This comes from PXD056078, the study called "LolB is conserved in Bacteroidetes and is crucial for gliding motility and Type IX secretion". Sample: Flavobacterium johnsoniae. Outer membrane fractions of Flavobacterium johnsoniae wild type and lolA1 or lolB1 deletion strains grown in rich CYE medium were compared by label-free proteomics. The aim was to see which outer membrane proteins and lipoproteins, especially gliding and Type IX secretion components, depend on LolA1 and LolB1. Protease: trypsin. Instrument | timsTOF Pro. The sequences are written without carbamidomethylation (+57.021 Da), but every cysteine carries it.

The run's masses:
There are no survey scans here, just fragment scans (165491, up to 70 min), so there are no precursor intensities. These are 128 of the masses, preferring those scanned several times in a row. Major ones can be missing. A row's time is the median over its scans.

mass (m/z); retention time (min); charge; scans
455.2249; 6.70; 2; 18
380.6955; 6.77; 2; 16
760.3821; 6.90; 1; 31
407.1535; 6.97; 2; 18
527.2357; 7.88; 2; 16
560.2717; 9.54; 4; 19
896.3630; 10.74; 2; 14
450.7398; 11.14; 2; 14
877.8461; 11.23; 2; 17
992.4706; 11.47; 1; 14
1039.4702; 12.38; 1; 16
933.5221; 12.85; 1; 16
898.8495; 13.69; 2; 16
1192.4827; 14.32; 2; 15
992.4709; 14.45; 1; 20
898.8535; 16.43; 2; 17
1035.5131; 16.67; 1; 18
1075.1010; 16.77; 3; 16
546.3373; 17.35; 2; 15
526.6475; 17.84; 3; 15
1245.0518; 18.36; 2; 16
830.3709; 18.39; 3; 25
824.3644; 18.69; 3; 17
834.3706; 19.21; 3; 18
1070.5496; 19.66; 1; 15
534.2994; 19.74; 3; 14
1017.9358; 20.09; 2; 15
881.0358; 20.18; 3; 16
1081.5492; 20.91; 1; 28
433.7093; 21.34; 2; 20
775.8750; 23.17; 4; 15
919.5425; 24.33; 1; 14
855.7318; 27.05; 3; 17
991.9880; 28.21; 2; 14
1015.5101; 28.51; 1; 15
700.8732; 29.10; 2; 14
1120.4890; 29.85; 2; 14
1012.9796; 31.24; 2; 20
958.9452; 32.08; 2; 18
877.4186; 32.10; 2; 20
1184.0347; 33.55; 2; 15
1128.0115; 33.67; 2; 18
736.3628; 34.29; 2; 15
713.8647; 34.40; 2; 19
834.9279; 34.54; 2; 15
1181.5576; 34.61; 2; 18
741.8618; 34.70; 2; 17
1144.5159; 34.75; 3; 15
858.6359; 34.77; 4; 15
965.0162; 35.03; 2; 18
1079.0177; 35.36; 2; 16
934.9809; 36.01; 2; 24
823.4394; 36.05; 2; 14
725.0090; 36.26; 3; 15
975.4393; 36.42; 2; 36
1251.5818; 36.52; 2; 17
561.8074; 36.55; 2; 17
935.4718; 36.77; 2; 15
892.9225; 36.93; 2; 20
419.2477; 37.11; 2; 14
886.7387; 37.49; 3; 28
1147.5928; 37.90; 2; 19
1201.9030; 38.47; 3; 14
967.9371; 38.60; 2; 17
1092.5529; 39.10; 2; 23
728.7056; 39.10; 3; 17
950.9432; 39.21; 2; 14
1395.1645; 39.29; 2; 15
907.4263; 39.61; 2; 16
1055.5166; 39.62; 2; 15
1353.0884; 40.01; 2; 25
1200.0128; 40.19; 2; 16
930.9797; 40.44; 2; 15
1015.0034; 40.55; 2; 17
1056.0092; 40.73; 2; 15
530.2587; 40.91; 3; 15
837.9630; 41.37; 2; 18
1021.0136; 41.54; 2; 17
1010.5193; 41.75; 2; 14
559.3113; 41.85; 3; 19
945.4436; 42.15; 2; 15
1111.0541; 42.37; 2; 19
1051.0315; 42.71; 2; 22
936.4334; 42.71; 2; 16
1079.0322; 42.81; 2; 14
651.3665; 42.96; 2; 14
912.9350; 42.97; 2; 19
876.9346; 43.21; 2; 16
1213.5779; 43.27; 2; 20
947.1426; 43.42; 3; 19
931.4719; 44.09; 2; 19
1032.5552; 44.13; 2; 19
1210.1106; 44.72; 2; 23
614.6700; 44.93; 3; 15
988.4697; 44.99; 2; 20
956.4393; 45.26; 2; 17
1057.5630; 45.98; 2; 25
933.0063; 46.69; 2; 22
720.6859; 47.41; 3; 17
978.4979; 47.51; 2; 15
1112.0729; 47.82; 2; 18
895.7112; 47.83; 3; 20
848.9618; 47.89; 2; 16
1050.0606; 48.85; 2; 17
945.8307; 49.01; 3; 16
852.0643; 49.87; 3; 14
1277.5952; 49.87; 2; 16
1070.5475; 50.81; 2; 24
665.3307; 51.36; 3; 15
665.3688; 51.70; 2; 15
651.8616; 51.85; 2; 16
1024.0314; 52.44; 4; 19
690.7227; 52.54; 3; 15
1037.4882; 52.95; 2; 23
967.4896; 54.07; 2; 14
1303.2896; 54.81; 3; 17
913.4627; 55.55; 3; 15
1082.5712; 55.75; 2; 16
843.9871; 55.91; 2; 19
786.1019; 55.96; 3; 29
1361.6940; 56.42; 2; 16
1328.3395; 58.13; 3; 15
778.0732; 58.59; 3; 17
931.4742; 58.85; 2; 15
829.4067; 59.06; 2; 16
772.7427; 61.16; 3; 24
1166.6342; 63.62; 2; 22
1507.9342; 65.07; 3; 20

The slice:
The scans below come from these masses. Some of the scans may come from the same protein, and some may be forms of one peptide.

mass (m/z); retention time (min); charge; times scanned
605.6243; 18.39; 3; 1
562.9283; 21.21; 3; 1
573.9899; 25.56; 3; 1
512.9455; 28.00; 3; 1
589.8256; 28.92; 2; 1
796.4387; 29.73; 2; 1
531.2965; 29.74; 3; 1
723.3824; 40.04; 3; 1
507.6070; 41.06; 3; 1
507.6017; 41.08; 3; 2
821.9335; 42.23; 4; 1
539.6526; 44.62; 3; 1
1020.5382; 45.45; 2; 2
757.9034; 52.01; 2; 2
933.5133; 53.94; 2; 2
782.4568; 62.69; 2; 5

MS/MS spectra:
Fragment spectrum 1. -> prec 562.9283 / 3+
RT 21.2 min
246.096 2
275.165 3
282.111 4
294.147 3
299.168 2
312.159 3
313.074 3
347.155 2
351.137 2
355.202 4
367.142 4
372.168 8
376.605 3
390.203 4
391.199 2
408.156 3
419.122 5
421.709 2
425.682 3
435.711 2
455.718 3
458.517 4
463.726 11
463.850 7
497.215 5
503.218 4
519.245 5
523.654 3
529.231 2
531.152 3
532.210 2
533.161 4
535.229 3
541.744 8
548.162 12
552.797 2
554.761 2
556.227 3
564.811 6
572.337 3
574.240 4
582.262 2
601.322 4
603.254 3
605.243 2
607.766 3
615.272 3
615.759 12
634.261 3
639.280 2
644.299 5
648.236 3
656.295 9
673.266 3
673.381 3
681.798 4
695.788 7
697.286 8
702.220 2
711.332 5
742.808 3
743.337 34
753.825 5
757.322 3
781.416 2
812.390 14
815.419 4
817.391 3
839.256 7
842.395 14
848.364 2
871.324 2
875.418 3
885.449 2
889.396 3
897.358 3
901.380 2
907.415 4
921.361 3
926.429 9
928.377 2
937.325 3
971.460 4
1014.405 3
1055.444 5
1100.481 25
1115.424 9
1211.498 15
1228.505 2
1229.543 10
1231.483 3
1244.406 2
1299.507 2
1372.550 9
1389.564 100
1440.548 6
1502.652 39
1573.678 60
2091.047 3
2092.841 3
Peptide call: IAICEEEVSHEDAGK
Match confidence: very high
Also possible: none in contention
Source protein: Sodium/hydrogen exchanger (Fjoh_4708, A5FAS1)
Ions assigned:
372.168  y7^2+
390.203  y4
421.709  y8^2+
519.245  y5
532.210  internal ICEE
541.744  y10-H2O^2+
615.272  y11^2+
639.280  y6-NH3
656.295  y6
742.808  y13-H2O^2+
743.337  y7
842.395  y8
926.429  b8-H2O
971.460  y9
1100.481  y10
1211.498  y11-H2O
1229.543  y11
1372.550  y12-NH3
1389.564  y12
1502.652  y13
1573.678  y14

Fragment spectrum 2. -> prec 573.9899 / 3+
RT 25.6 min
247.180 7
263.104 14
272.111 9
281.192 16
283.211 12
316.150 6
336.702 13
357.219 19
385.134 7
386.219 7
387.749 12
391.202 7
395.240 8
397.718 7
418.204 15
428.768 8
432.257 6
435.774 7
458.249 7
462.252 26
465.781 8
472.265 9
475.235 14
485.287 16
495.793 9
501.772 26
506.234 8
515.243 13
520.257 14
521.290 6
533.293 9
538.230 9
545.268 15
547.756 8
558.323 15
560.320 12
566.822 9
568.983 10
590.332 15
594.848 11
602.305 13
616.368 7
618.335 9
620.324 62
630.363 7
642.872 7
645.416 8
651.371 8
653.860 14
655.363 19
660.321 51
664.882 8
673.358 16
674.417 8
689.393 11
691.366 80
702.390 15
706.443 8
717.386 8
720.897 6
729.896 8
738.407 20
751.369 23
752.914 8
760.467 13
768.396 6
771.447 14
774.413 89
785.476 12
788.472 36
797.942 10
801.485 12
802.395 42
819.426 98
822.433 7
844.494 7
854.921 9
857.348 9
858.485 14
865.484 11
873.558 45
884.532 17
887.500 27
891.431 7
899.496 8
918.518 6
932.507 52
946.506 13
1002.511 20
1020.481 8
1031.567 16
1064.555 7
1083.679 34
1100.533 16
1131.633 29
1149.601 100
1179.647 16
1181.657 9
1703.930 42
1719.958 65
Peptide call: KAVDKFVIQASASEVK
Match confidence: very high
Also possible: none in contention
Source protein: Sodium/hydrogen exchanger (Fjoh_4708, A5FAS1)
Ions assigned:
281.192  b3-H2O
316.150  internal SEV
357.219  y3-H2O
386.219  b7-NH3^2+
458.249  y9-NH3^2+
462.252  y4
533.293  y5
602.305  y6-H2O
620.324  y6
653.860  y12^2+
673.358  y7-H2O
689.393  b6
691.366  y7
702.390  y13-H2O^2+
760.467  a7
771.447  b7-NH3
788.472  b7
802.395  y8-NH3
819.426  y8
884.532  b8-NH3
932.507  y9
1031.567  y10
1719.958  precursor

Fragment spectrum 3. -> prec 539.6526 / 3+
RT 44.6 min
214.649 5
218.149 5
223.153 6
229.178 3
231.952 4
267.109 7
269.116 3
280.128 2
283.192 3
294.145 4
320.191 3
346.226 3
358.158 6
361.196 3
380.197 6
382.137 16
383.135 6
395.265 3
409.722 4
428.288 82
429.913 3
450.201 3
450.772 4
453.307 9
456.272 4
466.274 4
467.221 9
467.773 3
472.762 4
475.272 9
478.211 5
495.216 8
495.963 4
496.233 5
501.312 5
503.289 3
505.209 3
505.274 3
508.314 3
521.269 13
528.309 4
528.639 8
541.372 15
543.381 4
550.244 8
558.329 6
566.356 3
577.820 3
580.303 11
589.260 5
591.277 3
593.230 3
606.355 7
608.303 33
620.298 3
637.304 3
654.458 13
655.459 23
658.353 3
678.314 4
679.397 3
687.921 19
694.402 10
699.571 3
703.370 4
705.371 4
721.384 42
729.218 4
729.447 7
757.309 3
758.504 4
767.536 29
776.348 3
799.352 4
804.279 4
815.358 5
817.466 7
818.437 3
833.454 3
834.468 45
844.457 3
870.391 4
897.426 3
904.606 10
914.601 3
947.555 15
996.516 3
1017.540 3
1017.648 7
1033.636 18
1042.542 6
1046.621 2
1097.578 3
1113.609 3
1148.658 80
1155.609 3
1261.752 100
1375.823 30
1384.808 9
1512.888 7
Peptide call: NQILDEHILIPLAK
Match confidence: very high
Also possible: none in contention
Source protein: Sodium/hydrogen exchanger (Fjoh_4708, A5FAS1)
Ions assigned:
214.649  y4^2+
218.149  y2
358.158  internal LDE
382.137  internal DEH
395.265  internal IPLA
428.288  y4
508.314  y9-H2O^2+
541.372  y5
654.458  y6
679.397  y12-NH3^2+
687.921  y12^2+
767.536  y7
904.606  y8
1033.636  y9
1148.658  y10
1261.752  y11

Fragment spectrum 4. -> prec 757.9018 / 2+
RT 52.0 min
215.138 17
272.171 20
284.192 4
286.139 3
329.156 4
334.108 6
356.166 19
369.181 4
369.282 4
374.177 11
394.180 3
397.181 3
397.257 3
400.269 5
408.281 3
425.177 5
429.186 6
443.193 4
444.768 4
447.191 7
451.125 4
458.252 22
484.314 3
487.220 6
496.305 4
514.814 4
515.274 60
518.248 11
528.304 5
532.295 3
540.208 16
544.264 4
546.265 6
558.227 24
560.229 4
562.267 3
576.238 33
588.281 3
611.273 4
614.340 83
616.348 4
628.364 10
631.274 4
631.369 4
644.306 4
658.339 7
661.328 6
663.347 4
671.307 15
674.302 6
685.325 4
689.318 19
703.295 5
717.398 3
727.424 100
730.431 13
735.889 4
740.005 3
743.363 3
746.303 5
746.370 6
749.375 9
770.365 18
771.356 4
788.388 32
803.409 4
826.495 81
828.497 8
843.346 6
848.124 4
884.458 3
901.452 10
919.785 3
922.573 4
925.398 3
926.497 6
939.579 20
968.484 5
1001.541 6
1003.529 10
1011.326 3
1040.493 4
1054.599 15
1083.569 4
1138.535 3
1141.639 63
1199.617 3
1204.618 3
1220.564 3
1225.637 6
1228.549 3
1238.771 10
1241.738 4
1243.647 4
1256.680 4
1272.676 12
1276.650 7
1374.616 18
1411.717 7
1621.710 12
Peptide call: EIMSDIVIVGWPR
Match confidence: very high
Also possible: none in contention
Source protein: Sodium/hydrogen exchanger (Fjoh_4708, A5FAS1)
Ions assigned:
215.138  a2
272.171  y2
334.108  internal MSD
356.166  b3-H2O
374.177  b3
443.193  b4-H2O
447.191  internal IMSD
458.252  y3
515.274  y4
558.227  b5-H2O
576.238  b5
614.340  y5
661.328  a6
671.307  b6-H2O
689.318  b6
727.424  y6
770.365  b7-H2O
788.388  b7
826.495  y7
939.579  y8
1054.599  y9
1141.639  y10
1225.637  b11-H2O
1243.647  b11
1272.676  y11

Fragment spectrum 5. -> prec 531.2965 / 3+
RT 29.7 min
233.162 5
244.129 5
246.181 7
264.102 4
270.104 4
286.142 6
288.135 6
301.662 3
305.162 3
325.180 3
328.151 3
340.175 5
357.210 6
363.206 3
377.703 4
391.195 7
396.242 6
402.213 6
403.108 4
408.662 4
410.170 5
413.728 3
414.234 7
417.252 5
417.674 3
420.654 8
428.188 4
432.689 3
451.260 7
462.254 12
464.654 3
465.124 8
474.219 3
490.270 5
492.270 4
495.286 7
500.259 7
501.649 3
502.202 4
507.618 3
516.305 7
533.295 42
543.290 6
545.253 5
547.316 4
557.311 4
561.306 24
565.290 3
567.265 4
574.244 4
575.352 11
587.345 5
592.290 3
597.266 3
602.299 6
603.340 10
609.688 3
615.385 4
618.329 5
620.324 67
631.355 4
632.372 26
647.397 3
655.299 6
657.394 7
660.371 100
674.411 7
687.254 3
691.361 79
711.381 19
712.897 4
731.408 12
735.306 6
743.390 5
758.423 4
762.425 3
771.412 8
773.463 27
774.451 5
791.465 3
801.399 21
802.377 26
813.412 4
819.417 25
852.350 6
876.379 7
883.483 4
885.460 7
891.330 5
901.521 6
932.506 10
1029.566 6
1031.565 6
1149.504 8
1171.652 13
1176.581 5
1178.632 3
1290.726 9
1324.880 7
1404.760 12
Against scan 2, this peptide measures about 128.08 Da lighter. Shared peaks include that scan's y4, y5, y6, y7, y8, y9 and y10. Shifted by that mass: scan 2's b6 to 561.306 (b5 here).
Peptide call: AVDKFVIQASASEVK
Match confidence: very high
Also possible: none in contention
Source protein: Sodium/hydrogen exchanger (Fjoh_4708, A5FAS1)
Ions assigned:
244.129  internal DK
246.181  y2
286.142  b3
301.662  y6-H2O^2+
357.210  y3-H2O
391.195  internal DKF
414.234  b4
451.260  b8^2+
462.254  y4
507.618  y14^3+
533.295  y5
543.290  b5-H2O
557.311  b11-NH3^2+
561.306  b5
620.324  y6
632.372  a6
660.371  b6
691.361  y7
711.381  y13^2+
773.463  b7
801.399  y8-H2O
819.417  y8
901.521  b8
932.506  y9
1031.565  y10
1178.632  y11
1404.760  y13-NH3

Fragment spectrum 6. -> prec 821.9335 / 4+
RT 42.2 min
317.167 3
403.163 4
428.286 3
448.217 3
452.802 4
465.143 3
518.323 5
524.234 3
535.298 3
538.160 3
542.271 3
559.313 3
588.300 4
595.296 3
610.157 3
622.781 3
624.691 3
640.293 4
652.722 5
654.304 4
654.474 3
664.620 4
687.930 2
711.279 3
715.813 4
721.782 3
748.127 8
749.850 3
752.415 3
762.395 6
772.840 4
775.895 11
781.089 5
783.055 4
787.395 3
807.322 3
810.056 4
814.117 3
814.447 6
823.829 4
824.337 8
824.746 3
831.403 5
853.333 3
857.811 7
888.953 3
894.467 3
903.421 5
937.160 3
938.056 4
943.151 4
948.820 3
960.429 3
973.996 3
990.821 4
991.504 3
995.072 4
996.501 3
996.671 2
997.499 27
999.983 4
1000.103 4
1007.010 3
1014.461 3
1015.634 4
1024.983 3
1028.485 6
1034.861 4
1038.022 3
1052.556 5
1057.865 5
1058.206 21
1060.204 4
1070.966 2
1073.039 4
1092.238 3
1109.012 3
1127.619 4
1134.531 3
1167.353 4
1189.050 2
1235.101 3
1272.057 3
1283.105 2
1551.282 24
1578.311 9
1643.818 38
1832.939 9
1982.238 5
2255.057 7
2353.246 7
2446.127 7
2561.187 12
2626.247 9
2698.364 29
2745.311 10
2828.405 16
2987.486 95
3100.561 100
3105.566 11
Peptide call: IAICEEEVSHEDAGKNQILDEHILIPLAK
Match confidence: high
Also possible: none in contention
Source protein: Sodium/hydrogen exchanger (Fjoh_4708, A5FAS1)
Ions assigned:
403.163  internal ICE
428.286  y4
452.802  y8^2+
640.293  b11-H2O^2+
687.930  y12^2+
775.895  y27^4+
781.089  y21^3+
814.117  y22^3+
814.447  y22^3+ 13C
943.151  y25^3+
996.501  y26^3+
1015.634  y9-H2O
1057.865  y28^3+
1127.619  y20^2+
2698.364  y24
2987.486  y26
3100.561  y27

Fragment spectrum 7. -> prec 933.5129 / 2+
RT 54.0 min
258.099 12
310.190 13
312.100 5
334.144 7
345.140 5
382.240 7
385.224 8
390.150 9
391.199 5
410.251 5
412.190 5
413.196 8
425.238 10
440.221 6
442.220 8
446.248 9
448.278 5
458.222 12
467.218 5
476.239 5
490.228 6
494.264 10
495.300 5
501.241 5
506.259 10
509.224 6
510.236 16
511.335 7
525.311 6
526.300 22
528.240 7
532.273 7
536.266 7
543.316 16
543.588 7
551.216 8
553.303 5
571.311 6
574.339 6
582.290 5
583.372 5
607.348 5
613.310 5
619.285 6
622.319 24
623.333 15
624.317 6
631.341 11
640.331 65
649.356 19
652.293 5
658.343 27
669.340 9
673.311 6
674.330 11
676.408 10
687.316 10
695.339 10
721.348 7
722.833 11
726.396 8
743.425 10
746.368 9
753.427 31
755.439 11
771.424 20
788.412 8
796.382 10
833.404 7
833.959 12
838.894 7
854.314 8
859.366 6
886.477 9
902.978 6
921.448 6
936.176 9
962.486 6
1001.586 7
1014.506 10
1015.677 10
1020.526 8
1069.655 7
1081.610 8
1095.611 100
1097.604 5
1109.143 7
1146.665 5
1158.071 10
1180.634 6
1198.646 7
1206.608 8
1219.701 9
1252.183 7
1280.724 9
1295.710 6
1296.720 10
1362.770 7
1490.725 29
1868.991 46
Peptide call: LSQELSIPIVIYAEYK
Match confidence: high
Also possible: none in contention
Source protein: Sodium/hydrogen exchanger (Fjoh_4708, A5FAS1)
Ions assigned:
345.140  internal SQE
440.221  b4-H2O
458.222  b4
543.316  a5
553.303  b5-H2O
571.311  b5
640.331  b6-H2O
658.343  b6
673.311  y5
743.425  a7
753.427  b7-H2O
771.424  b7
1095.611  y9
1295.710  y11

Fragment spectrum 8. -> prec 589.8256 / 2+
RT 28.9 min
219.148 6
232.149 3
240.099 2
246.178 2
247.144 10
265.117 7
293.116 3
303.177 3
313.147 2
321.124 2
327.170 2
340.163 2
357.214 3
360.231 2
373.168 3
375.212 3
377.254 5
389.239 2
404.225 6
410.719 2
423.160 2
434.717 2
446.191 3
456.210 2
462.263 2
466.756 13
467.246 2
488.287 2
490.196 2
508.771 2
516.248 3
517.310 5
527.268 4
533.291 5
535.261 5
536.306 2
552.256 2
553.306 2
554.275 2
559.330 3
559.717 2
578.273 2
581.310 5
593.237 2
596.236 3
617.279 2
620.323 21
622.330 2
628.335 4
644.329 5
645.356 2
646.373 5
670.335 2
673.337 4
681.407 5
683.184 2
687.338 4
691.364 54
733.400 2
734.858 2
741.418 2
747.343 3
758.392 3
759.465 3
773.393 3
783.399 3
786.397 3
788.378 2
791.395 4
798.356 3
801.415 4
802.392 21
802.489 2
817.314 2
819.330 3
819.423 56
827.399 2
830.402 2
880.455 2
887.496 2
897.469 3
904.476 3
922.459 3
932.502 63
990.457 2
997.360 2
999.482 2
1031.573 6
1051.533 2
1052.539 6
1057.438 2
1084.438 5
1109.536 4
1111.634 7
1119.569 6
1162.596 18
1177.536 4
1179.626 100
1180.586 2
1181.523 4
Relative to scan 5, this peptide measures about 413.23 Da lighter. The peaks in common include that scan's y2, y4, y5, y6, y7, y8, y9 and y10. Shifted by that mass: that scan's b6 to 247.144 (b2 here), b7 to 360.231 (b3 here), b8 to 488.287 (b4 here).
Peptide call: FVIQASASEVK
Match confidence: very high
Also possible: none in contention
Source protein: Sodium/hydrogen exchanger (Fjoh_4708, A5FAS1)
Ions assigned:
219.148  a2
246.178  y2
247.144  b2
357.214  y3-H2O
360.231  b3
462.263  y4
466.756  y9^2+
488.287  b4
533.291  y5
559.330  b5
581.310  precursor-NH3^2+
620.323  y6
628.335  b6-H2O
691.364  y7
801.415  y8-H2O
802.392  y8-NH3
819.423  y8
932.502  y9
1031.573  y10
Probably mixed in: KEDSIAFLEK, 2+, precursor 590.32. Ions: y3 389.239, y4 536.306, b6 644.329, b7 791.395, b8 904.476, y9 1051.533

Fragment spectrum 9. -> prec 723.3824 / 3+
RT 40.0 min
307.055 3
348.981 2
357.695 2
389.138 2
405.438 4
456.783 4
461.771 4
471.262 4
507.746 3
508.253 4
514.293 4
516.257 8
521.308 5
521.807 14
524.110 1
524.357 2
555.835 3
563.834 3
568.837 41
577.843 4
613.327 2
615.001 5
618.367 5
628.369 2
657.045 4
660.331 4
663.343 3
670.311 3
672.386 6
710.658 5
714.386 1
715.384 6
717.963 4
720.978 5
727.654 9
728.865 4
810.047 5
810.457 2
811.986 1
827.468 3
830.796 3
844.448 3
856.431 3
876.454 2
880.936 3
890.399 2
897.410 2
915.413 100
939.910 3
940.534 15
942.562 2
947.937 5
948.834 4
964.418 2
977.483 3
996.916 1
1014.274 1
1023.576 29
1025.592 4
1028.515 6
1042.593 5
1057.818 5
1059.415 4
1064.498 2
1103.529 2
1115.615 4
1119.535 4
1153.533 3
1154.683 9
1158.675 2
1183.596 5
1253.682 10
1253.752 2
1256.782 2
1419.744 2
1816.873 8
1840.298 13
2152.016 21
Peptide call: KSSNPVTLLTIVPNNDQAEK
Match confidence: high
Also possible: none in contention
Source protein: Sodium/hydrogen exchanger (Fjoh_4708, A5FAS1)
Ions assigned:
357.695  b7^2+
461.771  b9-H2O^2+
507.746  y9^2+
521.308  b10^2+
568.837  b11-H2O^2+
577.843  b11^2+
613.327  b6
618.367  b12-H2O^2+
714.386  b7
827.468  b8
897.410  y8-H2O
915.413  y8
940.534  b9
1023.576  b10-H2O
1154.683  b11
1253.752  b12

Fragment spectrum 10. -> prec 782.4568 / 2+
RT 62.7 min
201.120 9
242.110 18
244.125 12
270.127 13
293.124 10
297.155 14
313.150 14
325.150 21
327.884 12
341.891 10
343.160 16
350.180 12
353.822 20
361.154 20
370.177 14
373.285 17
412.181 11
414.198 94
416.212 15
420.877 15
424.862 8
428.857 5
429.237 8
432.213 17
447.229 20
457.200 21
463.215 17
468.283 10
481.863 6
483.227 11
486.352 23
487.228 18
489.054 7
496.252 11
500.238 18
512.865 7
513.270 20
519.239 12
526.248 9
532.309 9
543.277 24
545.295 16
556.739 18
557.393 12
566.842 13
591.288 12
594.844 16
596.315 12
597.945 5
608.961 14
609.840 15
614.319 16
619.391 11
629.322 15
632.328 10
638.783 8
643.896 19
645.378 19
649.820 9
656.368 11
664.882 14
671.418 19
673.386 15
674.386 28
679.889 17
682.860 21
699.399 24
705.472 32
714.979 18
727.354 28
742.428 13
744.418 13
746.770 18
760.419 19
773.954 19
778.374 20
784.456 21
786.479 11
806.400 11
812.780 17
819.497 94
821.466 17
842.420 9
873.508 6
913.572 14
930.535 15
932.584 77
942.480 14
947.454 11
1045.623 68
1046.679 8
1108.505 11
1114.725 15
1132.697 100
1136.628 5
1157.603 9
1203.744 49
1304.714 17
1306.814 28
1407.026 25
Peptide call: TSATASLLDFALLIK
Match confidence: very high
Also possible: none in contention
Source protein: Sodium/hydrogen exchanger (Fjoh_4708, A5FAS1)
Ions assigned:
242.110  b3-H2O
343.160  b4-H2O
373.285  y3
414.198  b5-H2O
429.237  internal SLLD
432.213  b5
519.239  b6
557.393  y5
566.842  y10^2+
614.319  b7-H2O
632.328  b7
643.896  y12-H2O^2+
679.889  y13-NH3^2+
773.954  precursor-NH3^2+
819.497  y7
842.420  b9-H2O
932.584  y8
1132.697  y10
1203.744  y11
1304.714  b13

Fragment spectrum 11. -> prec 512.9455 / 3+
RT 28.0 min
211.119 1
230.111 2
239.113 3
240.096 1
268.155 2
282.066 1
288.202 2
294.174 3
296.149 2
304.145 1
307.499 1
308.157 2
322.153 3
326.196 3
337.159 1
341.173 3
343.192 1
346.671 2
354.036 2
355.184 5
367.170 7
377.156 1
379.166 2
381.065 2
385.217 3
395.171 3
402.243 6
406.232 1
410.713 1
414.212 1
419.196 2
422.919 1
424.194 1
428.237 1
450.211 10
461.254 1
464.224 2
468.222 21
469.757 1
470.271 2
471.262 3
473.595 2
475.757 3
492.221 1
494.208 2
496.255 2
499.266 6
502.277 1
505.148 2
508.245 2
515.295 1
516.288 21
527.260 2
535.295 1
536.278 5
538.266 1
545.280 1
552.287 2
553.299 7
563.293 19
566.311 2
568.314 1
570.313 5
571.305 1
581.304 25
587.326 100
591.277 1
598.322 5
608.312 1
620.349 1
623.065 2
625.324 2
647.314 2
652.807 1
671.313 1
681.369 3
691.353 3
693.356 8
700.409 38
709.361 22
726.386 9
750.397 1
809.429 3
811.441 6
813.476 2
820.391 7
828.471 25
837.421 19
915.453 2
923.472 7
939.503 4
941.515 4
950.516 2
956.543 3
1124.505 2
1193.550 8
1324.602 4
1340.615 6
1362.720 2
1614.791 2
Peptide call: THQTIQQIANNLR
Match confidence: very high
Also possible: none in contention
Source protein: Sodium/hydrogen exchanger (Fjoh_4708, A5FAS1)
Ions assigned:
211.119  a2
239.113  b2
288.202  y2
346.671  b6-NH3^2+
355.184  b6^2+
367.170  b3
385.217  y3-NH3
402.243  y3
406.232  y7-NH3^2+
450.211  b4-H2O
468.222  b4
475.757  b8^2+
499.266  y4-NH3
502.277  b9-H2O^2+
516.288  y4
563.293  b5-H2O
581.304  b5
587.326  y5
625.324  b11^2+
681.369  a6
691.353  b6-H2O
700.409  y6
709.361  b6
809.429  a7
811.441  y7-NH3
820.391  b7-NH3
828.471  y7
837.421  b7
939.503  y8-NH3
950.516  b8
956.543  y8
1362.720  b12

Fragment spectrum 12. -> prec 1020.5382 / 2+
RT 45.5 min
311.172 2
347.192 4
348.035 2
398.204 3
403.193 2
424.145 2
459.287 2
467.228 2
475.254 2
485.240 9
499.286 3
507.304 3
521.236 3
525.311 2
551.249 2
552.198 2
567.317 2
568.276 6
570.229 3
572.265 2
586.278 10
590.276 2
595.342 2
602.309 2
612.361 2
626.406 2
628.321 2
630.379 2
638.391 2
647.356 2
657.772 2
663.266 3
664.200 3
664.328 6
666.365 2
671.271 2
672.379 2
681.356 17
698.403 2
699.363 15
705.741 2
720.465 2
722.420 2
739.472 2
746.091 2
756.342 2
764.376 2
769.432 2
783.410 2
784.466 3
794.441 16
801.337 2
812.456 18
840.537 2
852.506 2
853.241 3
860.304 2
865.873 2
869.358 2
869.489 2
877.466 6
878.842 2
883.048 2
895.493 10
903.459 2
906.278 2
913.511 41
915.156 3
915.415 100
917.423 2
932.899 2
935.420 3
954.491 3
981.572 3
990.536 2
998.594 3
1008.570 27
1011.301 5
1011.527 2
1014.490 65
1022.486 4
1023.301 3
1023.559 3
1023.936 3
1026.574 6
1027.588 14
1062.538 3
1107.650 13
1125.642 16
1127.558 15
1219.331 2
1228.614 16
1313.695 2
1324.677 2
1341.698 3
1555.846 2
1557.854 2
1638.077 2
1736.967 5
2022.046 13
Peptide call: SSNPVTLLTIVPNNDQAEK
Match confidence: very high
Also possible: none in contention
Source protein: Sodium/hydrogen exchanger (Fjoh_4708, A5FAS1)
Ions assigned:
311.172  internal NPV
347.192  y3
398.204  internal SNPV
467.228  b5-H2O
475.254  y4
485.240  b5
568.276  b6-H2O
572.265  y5-H2O
586.278  b6
590.276  y5
681.356  b7-H2O
699.363  b7
794.441  b8-H2O
801.337  y7-NH3
812.456  b8
895.493  b9-H2O
913.511  b9
915.415  y8
1008.570  b10-H2O
1011.527  precursor-H2O^2+
1014.490  y9
1026.574  b10
1107.650  b11-H2O
1125.642  b11
1127.558  y10
1228.614  y11
1324.677  y12-NH3
1341.698  y12
1555.846  y14

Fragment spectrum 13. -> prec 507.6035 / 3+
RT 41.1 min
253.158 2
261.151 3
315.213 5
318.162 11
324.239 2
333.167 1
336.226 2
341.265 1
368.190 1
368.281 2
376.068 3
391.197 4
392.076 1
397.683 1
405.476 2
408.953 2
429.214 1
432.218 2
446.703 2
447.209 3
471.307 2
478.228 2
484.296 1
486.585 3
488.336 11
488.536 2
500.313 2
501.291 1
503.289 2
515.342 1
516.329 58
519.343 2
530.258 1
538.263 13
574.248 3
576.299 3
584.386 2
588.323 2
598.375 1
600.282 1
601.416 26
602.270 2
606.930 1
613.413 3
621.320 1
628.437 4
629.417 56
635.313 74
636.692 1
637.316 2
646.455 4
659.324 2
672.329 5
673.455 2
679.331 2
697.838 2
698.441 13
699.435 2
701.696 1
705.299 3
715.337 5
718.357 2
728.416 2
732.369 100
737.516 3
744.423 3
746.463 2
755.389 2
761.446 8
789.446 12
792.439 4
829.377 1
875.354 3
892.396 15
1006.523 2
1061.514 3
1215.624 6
Peptide call: RLVFICPPFSER
Match confidence: very high
Also possible: none in contention
Source protein: Sodium/hydrogen exchanger (Fjoh_4708, A5FAS1)
Ions assigned:
315.213  b5^2+
318.162  y5^2+
341.265  a3
391.197  y3
429.214  internal PPFS
446.703  y7^2+
488.336  a4
516.329  b4
538.263  y4
601.416  a5
629.417  b5
635.313  y5
715.337  y6-NH3
732.369  y6
761.446  a6
789.446  b6
892.396  y7

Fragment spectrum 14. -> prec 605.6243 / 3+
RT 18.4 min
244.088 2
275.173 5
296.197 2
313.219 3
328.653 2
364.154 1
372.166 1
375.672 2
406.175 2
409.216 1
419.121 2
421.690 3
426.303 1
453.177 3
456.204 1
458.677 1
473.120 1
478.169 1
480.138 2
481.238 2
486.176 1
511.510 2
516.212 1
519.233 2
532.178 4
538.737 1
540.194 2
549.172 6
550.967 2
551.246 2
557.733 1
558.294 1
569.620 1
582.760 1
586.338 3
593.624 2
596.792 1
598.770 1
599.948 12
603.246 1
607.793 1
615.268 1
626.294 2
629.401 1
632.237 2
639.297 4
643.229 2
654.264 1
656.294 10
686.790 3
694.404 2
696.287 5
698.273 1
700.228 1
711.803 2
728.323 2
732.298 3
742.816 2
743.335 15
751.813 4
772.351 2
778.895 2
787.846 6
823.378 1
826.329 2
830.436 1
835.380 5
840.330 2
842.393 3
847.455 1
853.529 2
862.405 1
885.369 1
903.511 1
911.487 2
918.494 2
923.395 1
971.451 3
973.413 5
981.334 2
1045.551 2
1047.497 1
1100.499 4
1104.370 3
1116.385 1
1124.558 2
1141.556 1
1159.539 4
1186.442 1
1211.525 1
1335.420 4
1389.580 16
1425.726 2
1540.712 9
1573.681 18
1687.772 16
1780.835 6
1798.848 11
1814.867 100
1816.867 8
Relative to scan 1, the neutral mass is about 128.09 Da heavier. Shared peaks include that scan's y7, y7^2+, y8, y9, y10, y11^2+, y12 and y14.
Peptide call: KIAICEEEVSHEDAGK
Match confidence: very high
Also possible: none in contention
Source protein: Sodium/hydrogen exchanger (Fjoh_4708, A5FAS1)
Ions assigned:
275.173  y3
296.197  b3-NH3
313.219  b3
328.653  y6^2+
372.166  y7^2+
419.121  internal CEE
426.303  b4
519.233  y5
586.338  b5
599.948  precursor-NH3^3+
615.268  y11^2+
656.294  y6
742.816  y13-H2O^2+
743.335  y7
751.813  y13^2+
835.380  y15-NH3^2+
842.393  y8
971.451  y9
1100.499  y10
1141.556  b10-H2O
1211.525  y11-H2O
1389.580  y12
1540.712  b13
1573.681  y14
1814.867  precursor

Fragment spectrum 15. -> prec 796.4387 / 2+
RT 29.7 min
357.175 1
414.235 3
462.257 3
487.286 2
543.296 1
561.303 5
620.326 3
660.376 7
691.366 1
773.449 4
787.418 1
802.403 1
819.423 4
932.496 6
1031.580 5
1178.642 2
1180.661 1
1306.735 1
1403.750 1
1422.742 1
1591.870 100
The same neutral mass as scan 5, in a different charge state and at about the same time. Shared peaks include that scan's b7, y4, y6, y7, y8, y9, y10 and y11.
Peptide call: AVDKFVIQASASEVK
Match confidence: very high
Also possible: none in contention
Source protein: Sodium/hydrogen exchanger (Fjoh_4708, A5FAS1)
Ions assigned:
414.235  b4
462.257  y4
543.296  b5-H2O
561.303  b5
620.326  y6
660.376  b6
691.366  y7
773.449  b7
802.403  y8-NH3
819.423  y8
932.496  y9
1031.580  y10
1178.642  y11
1306.735  y12
1403.750  y13-H2O
1591.870  precursor

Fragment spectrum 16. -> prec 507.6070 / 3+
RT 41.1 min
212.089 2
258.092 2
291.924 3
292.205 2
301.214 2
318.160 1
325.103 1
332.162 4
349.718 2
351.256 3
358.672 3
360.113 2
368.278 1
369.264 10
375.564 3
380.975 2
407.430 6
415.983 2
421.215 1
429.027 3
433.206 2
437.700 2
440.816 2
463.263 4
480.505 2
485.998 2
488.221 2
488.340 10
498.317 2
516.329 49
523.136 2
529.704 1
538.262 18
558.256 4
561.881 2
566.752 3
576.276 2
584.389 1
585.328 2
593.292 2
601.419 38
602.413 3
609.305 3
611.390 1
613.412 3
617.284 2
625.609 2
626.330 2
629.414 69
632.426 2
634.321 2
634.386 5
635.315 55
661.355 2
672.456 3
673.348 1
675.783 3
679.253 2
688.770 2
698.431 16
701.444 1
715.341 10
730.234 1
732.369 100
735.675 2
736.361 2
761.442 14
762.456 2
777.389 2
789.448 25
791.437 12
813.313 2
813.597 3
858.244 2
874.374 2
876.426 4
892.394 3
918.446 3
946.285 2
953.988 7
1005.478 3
Same precursor as scan 13 and at about the same time. The peaks in common include that scan's b4, b5, b6, y4, y5, y5^2+, y6 and y7.
Peptide call: RLVFICPPFSER
Match confidence: very high
Also possible: none in contention
Source protein: Sodium/hydrogen exchanger (Fjoh_4708, A5FAS1)
Ions assigned:
258.092  internal CP
318.160  y5^2+
332.162  internal PFS
351.256  b3-H2O
369.264  b3
437.700  y7-H2O^2+
498.317  b4-H2O
516.329  b4
538.262  y4
558.256  internal PPFSE
601.419  a5
629.414  b5
635.315  y5
715.341  y6-NH3
732.369  y6
789.448  b6
874.374  y7-H2O
892.394  y7
1005.478  y8

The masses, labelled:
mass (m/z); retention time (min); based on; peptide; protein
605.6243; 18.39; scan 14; KIAICEEEVSHEDAGK; Sodium/hydrogen exchanger (A5FAS1)
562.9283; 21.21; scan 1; IAICEEEVSHEDAGK; Sodium/hydrogen exchanger (A5FAS1)
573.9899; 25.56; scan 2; KAVDKFVIQASASEVK; Sodium/hydrogen exchanger (A5FAS1)
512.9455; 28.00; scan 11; THQTIQQIANNLR; Sodium/hydrogen exchanger (A5FAS1)
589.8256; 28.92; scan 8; FVIQASASEVK; Sodium/hydrogen exchanger (A5FAS1)
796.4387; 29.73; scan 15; AVDKFVIQASASEVK; Sodium/hydrogen exchanger (A5FAS1)
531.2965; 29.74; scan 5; AVDKFVIQASASEVK; Sodium/hydrogen exchanger (A5FAS1)
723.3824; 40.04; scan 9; KSSNPVTLLTIVPNNDQAEK; Sodium/hydrogen exchanger (A5FAS1)
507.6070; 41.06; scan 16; RLVFICPPFSER; Sodium/hydrogen exchanger (A5FAS1)
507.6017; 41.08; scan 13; RLVFICPPFSER; Sodium/hydrogen exchanger (A5FAS1)
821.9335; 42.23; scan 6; IAICEEEVSHEDAGKNQILDEHILIPLAK; Sodium/hydrogen exchanger (A5FAS1)
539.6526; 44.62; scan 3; NQILDEHILIPLAK; Sodium/hydrogen exchanger (A5FAS1)
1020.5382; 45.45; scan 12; SSNPVTLLTIVPNNDQAEK; Sodium/hydrogen exchanger (A5FAS1)
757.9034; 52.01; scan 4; EIMSDIVIVGWPR; Sodium/hydrogen exchanger (A5FAS1)
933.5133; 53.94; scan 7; LSQELSIPIVIYAEYK; Sodium/hydrogen exchanger (A5FAS1)
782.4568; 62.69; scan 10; TSATASLLDFALLIK; Sodium/hydrogen exchanger (A5FAS1)

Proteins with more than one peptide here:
- Scans 1, 2, 3, 4, 5, 6, 7, 8, 9, 10, 11, 12, 13, 14, 15 and 16: 14 peptides of Sodium/hydrogen exchanger (Fjoh_4708, A5FAS1). These scans cover residues 396-440, 443-462, 469-484, 505-517, 555-566 and 580-608 of its 715 residues.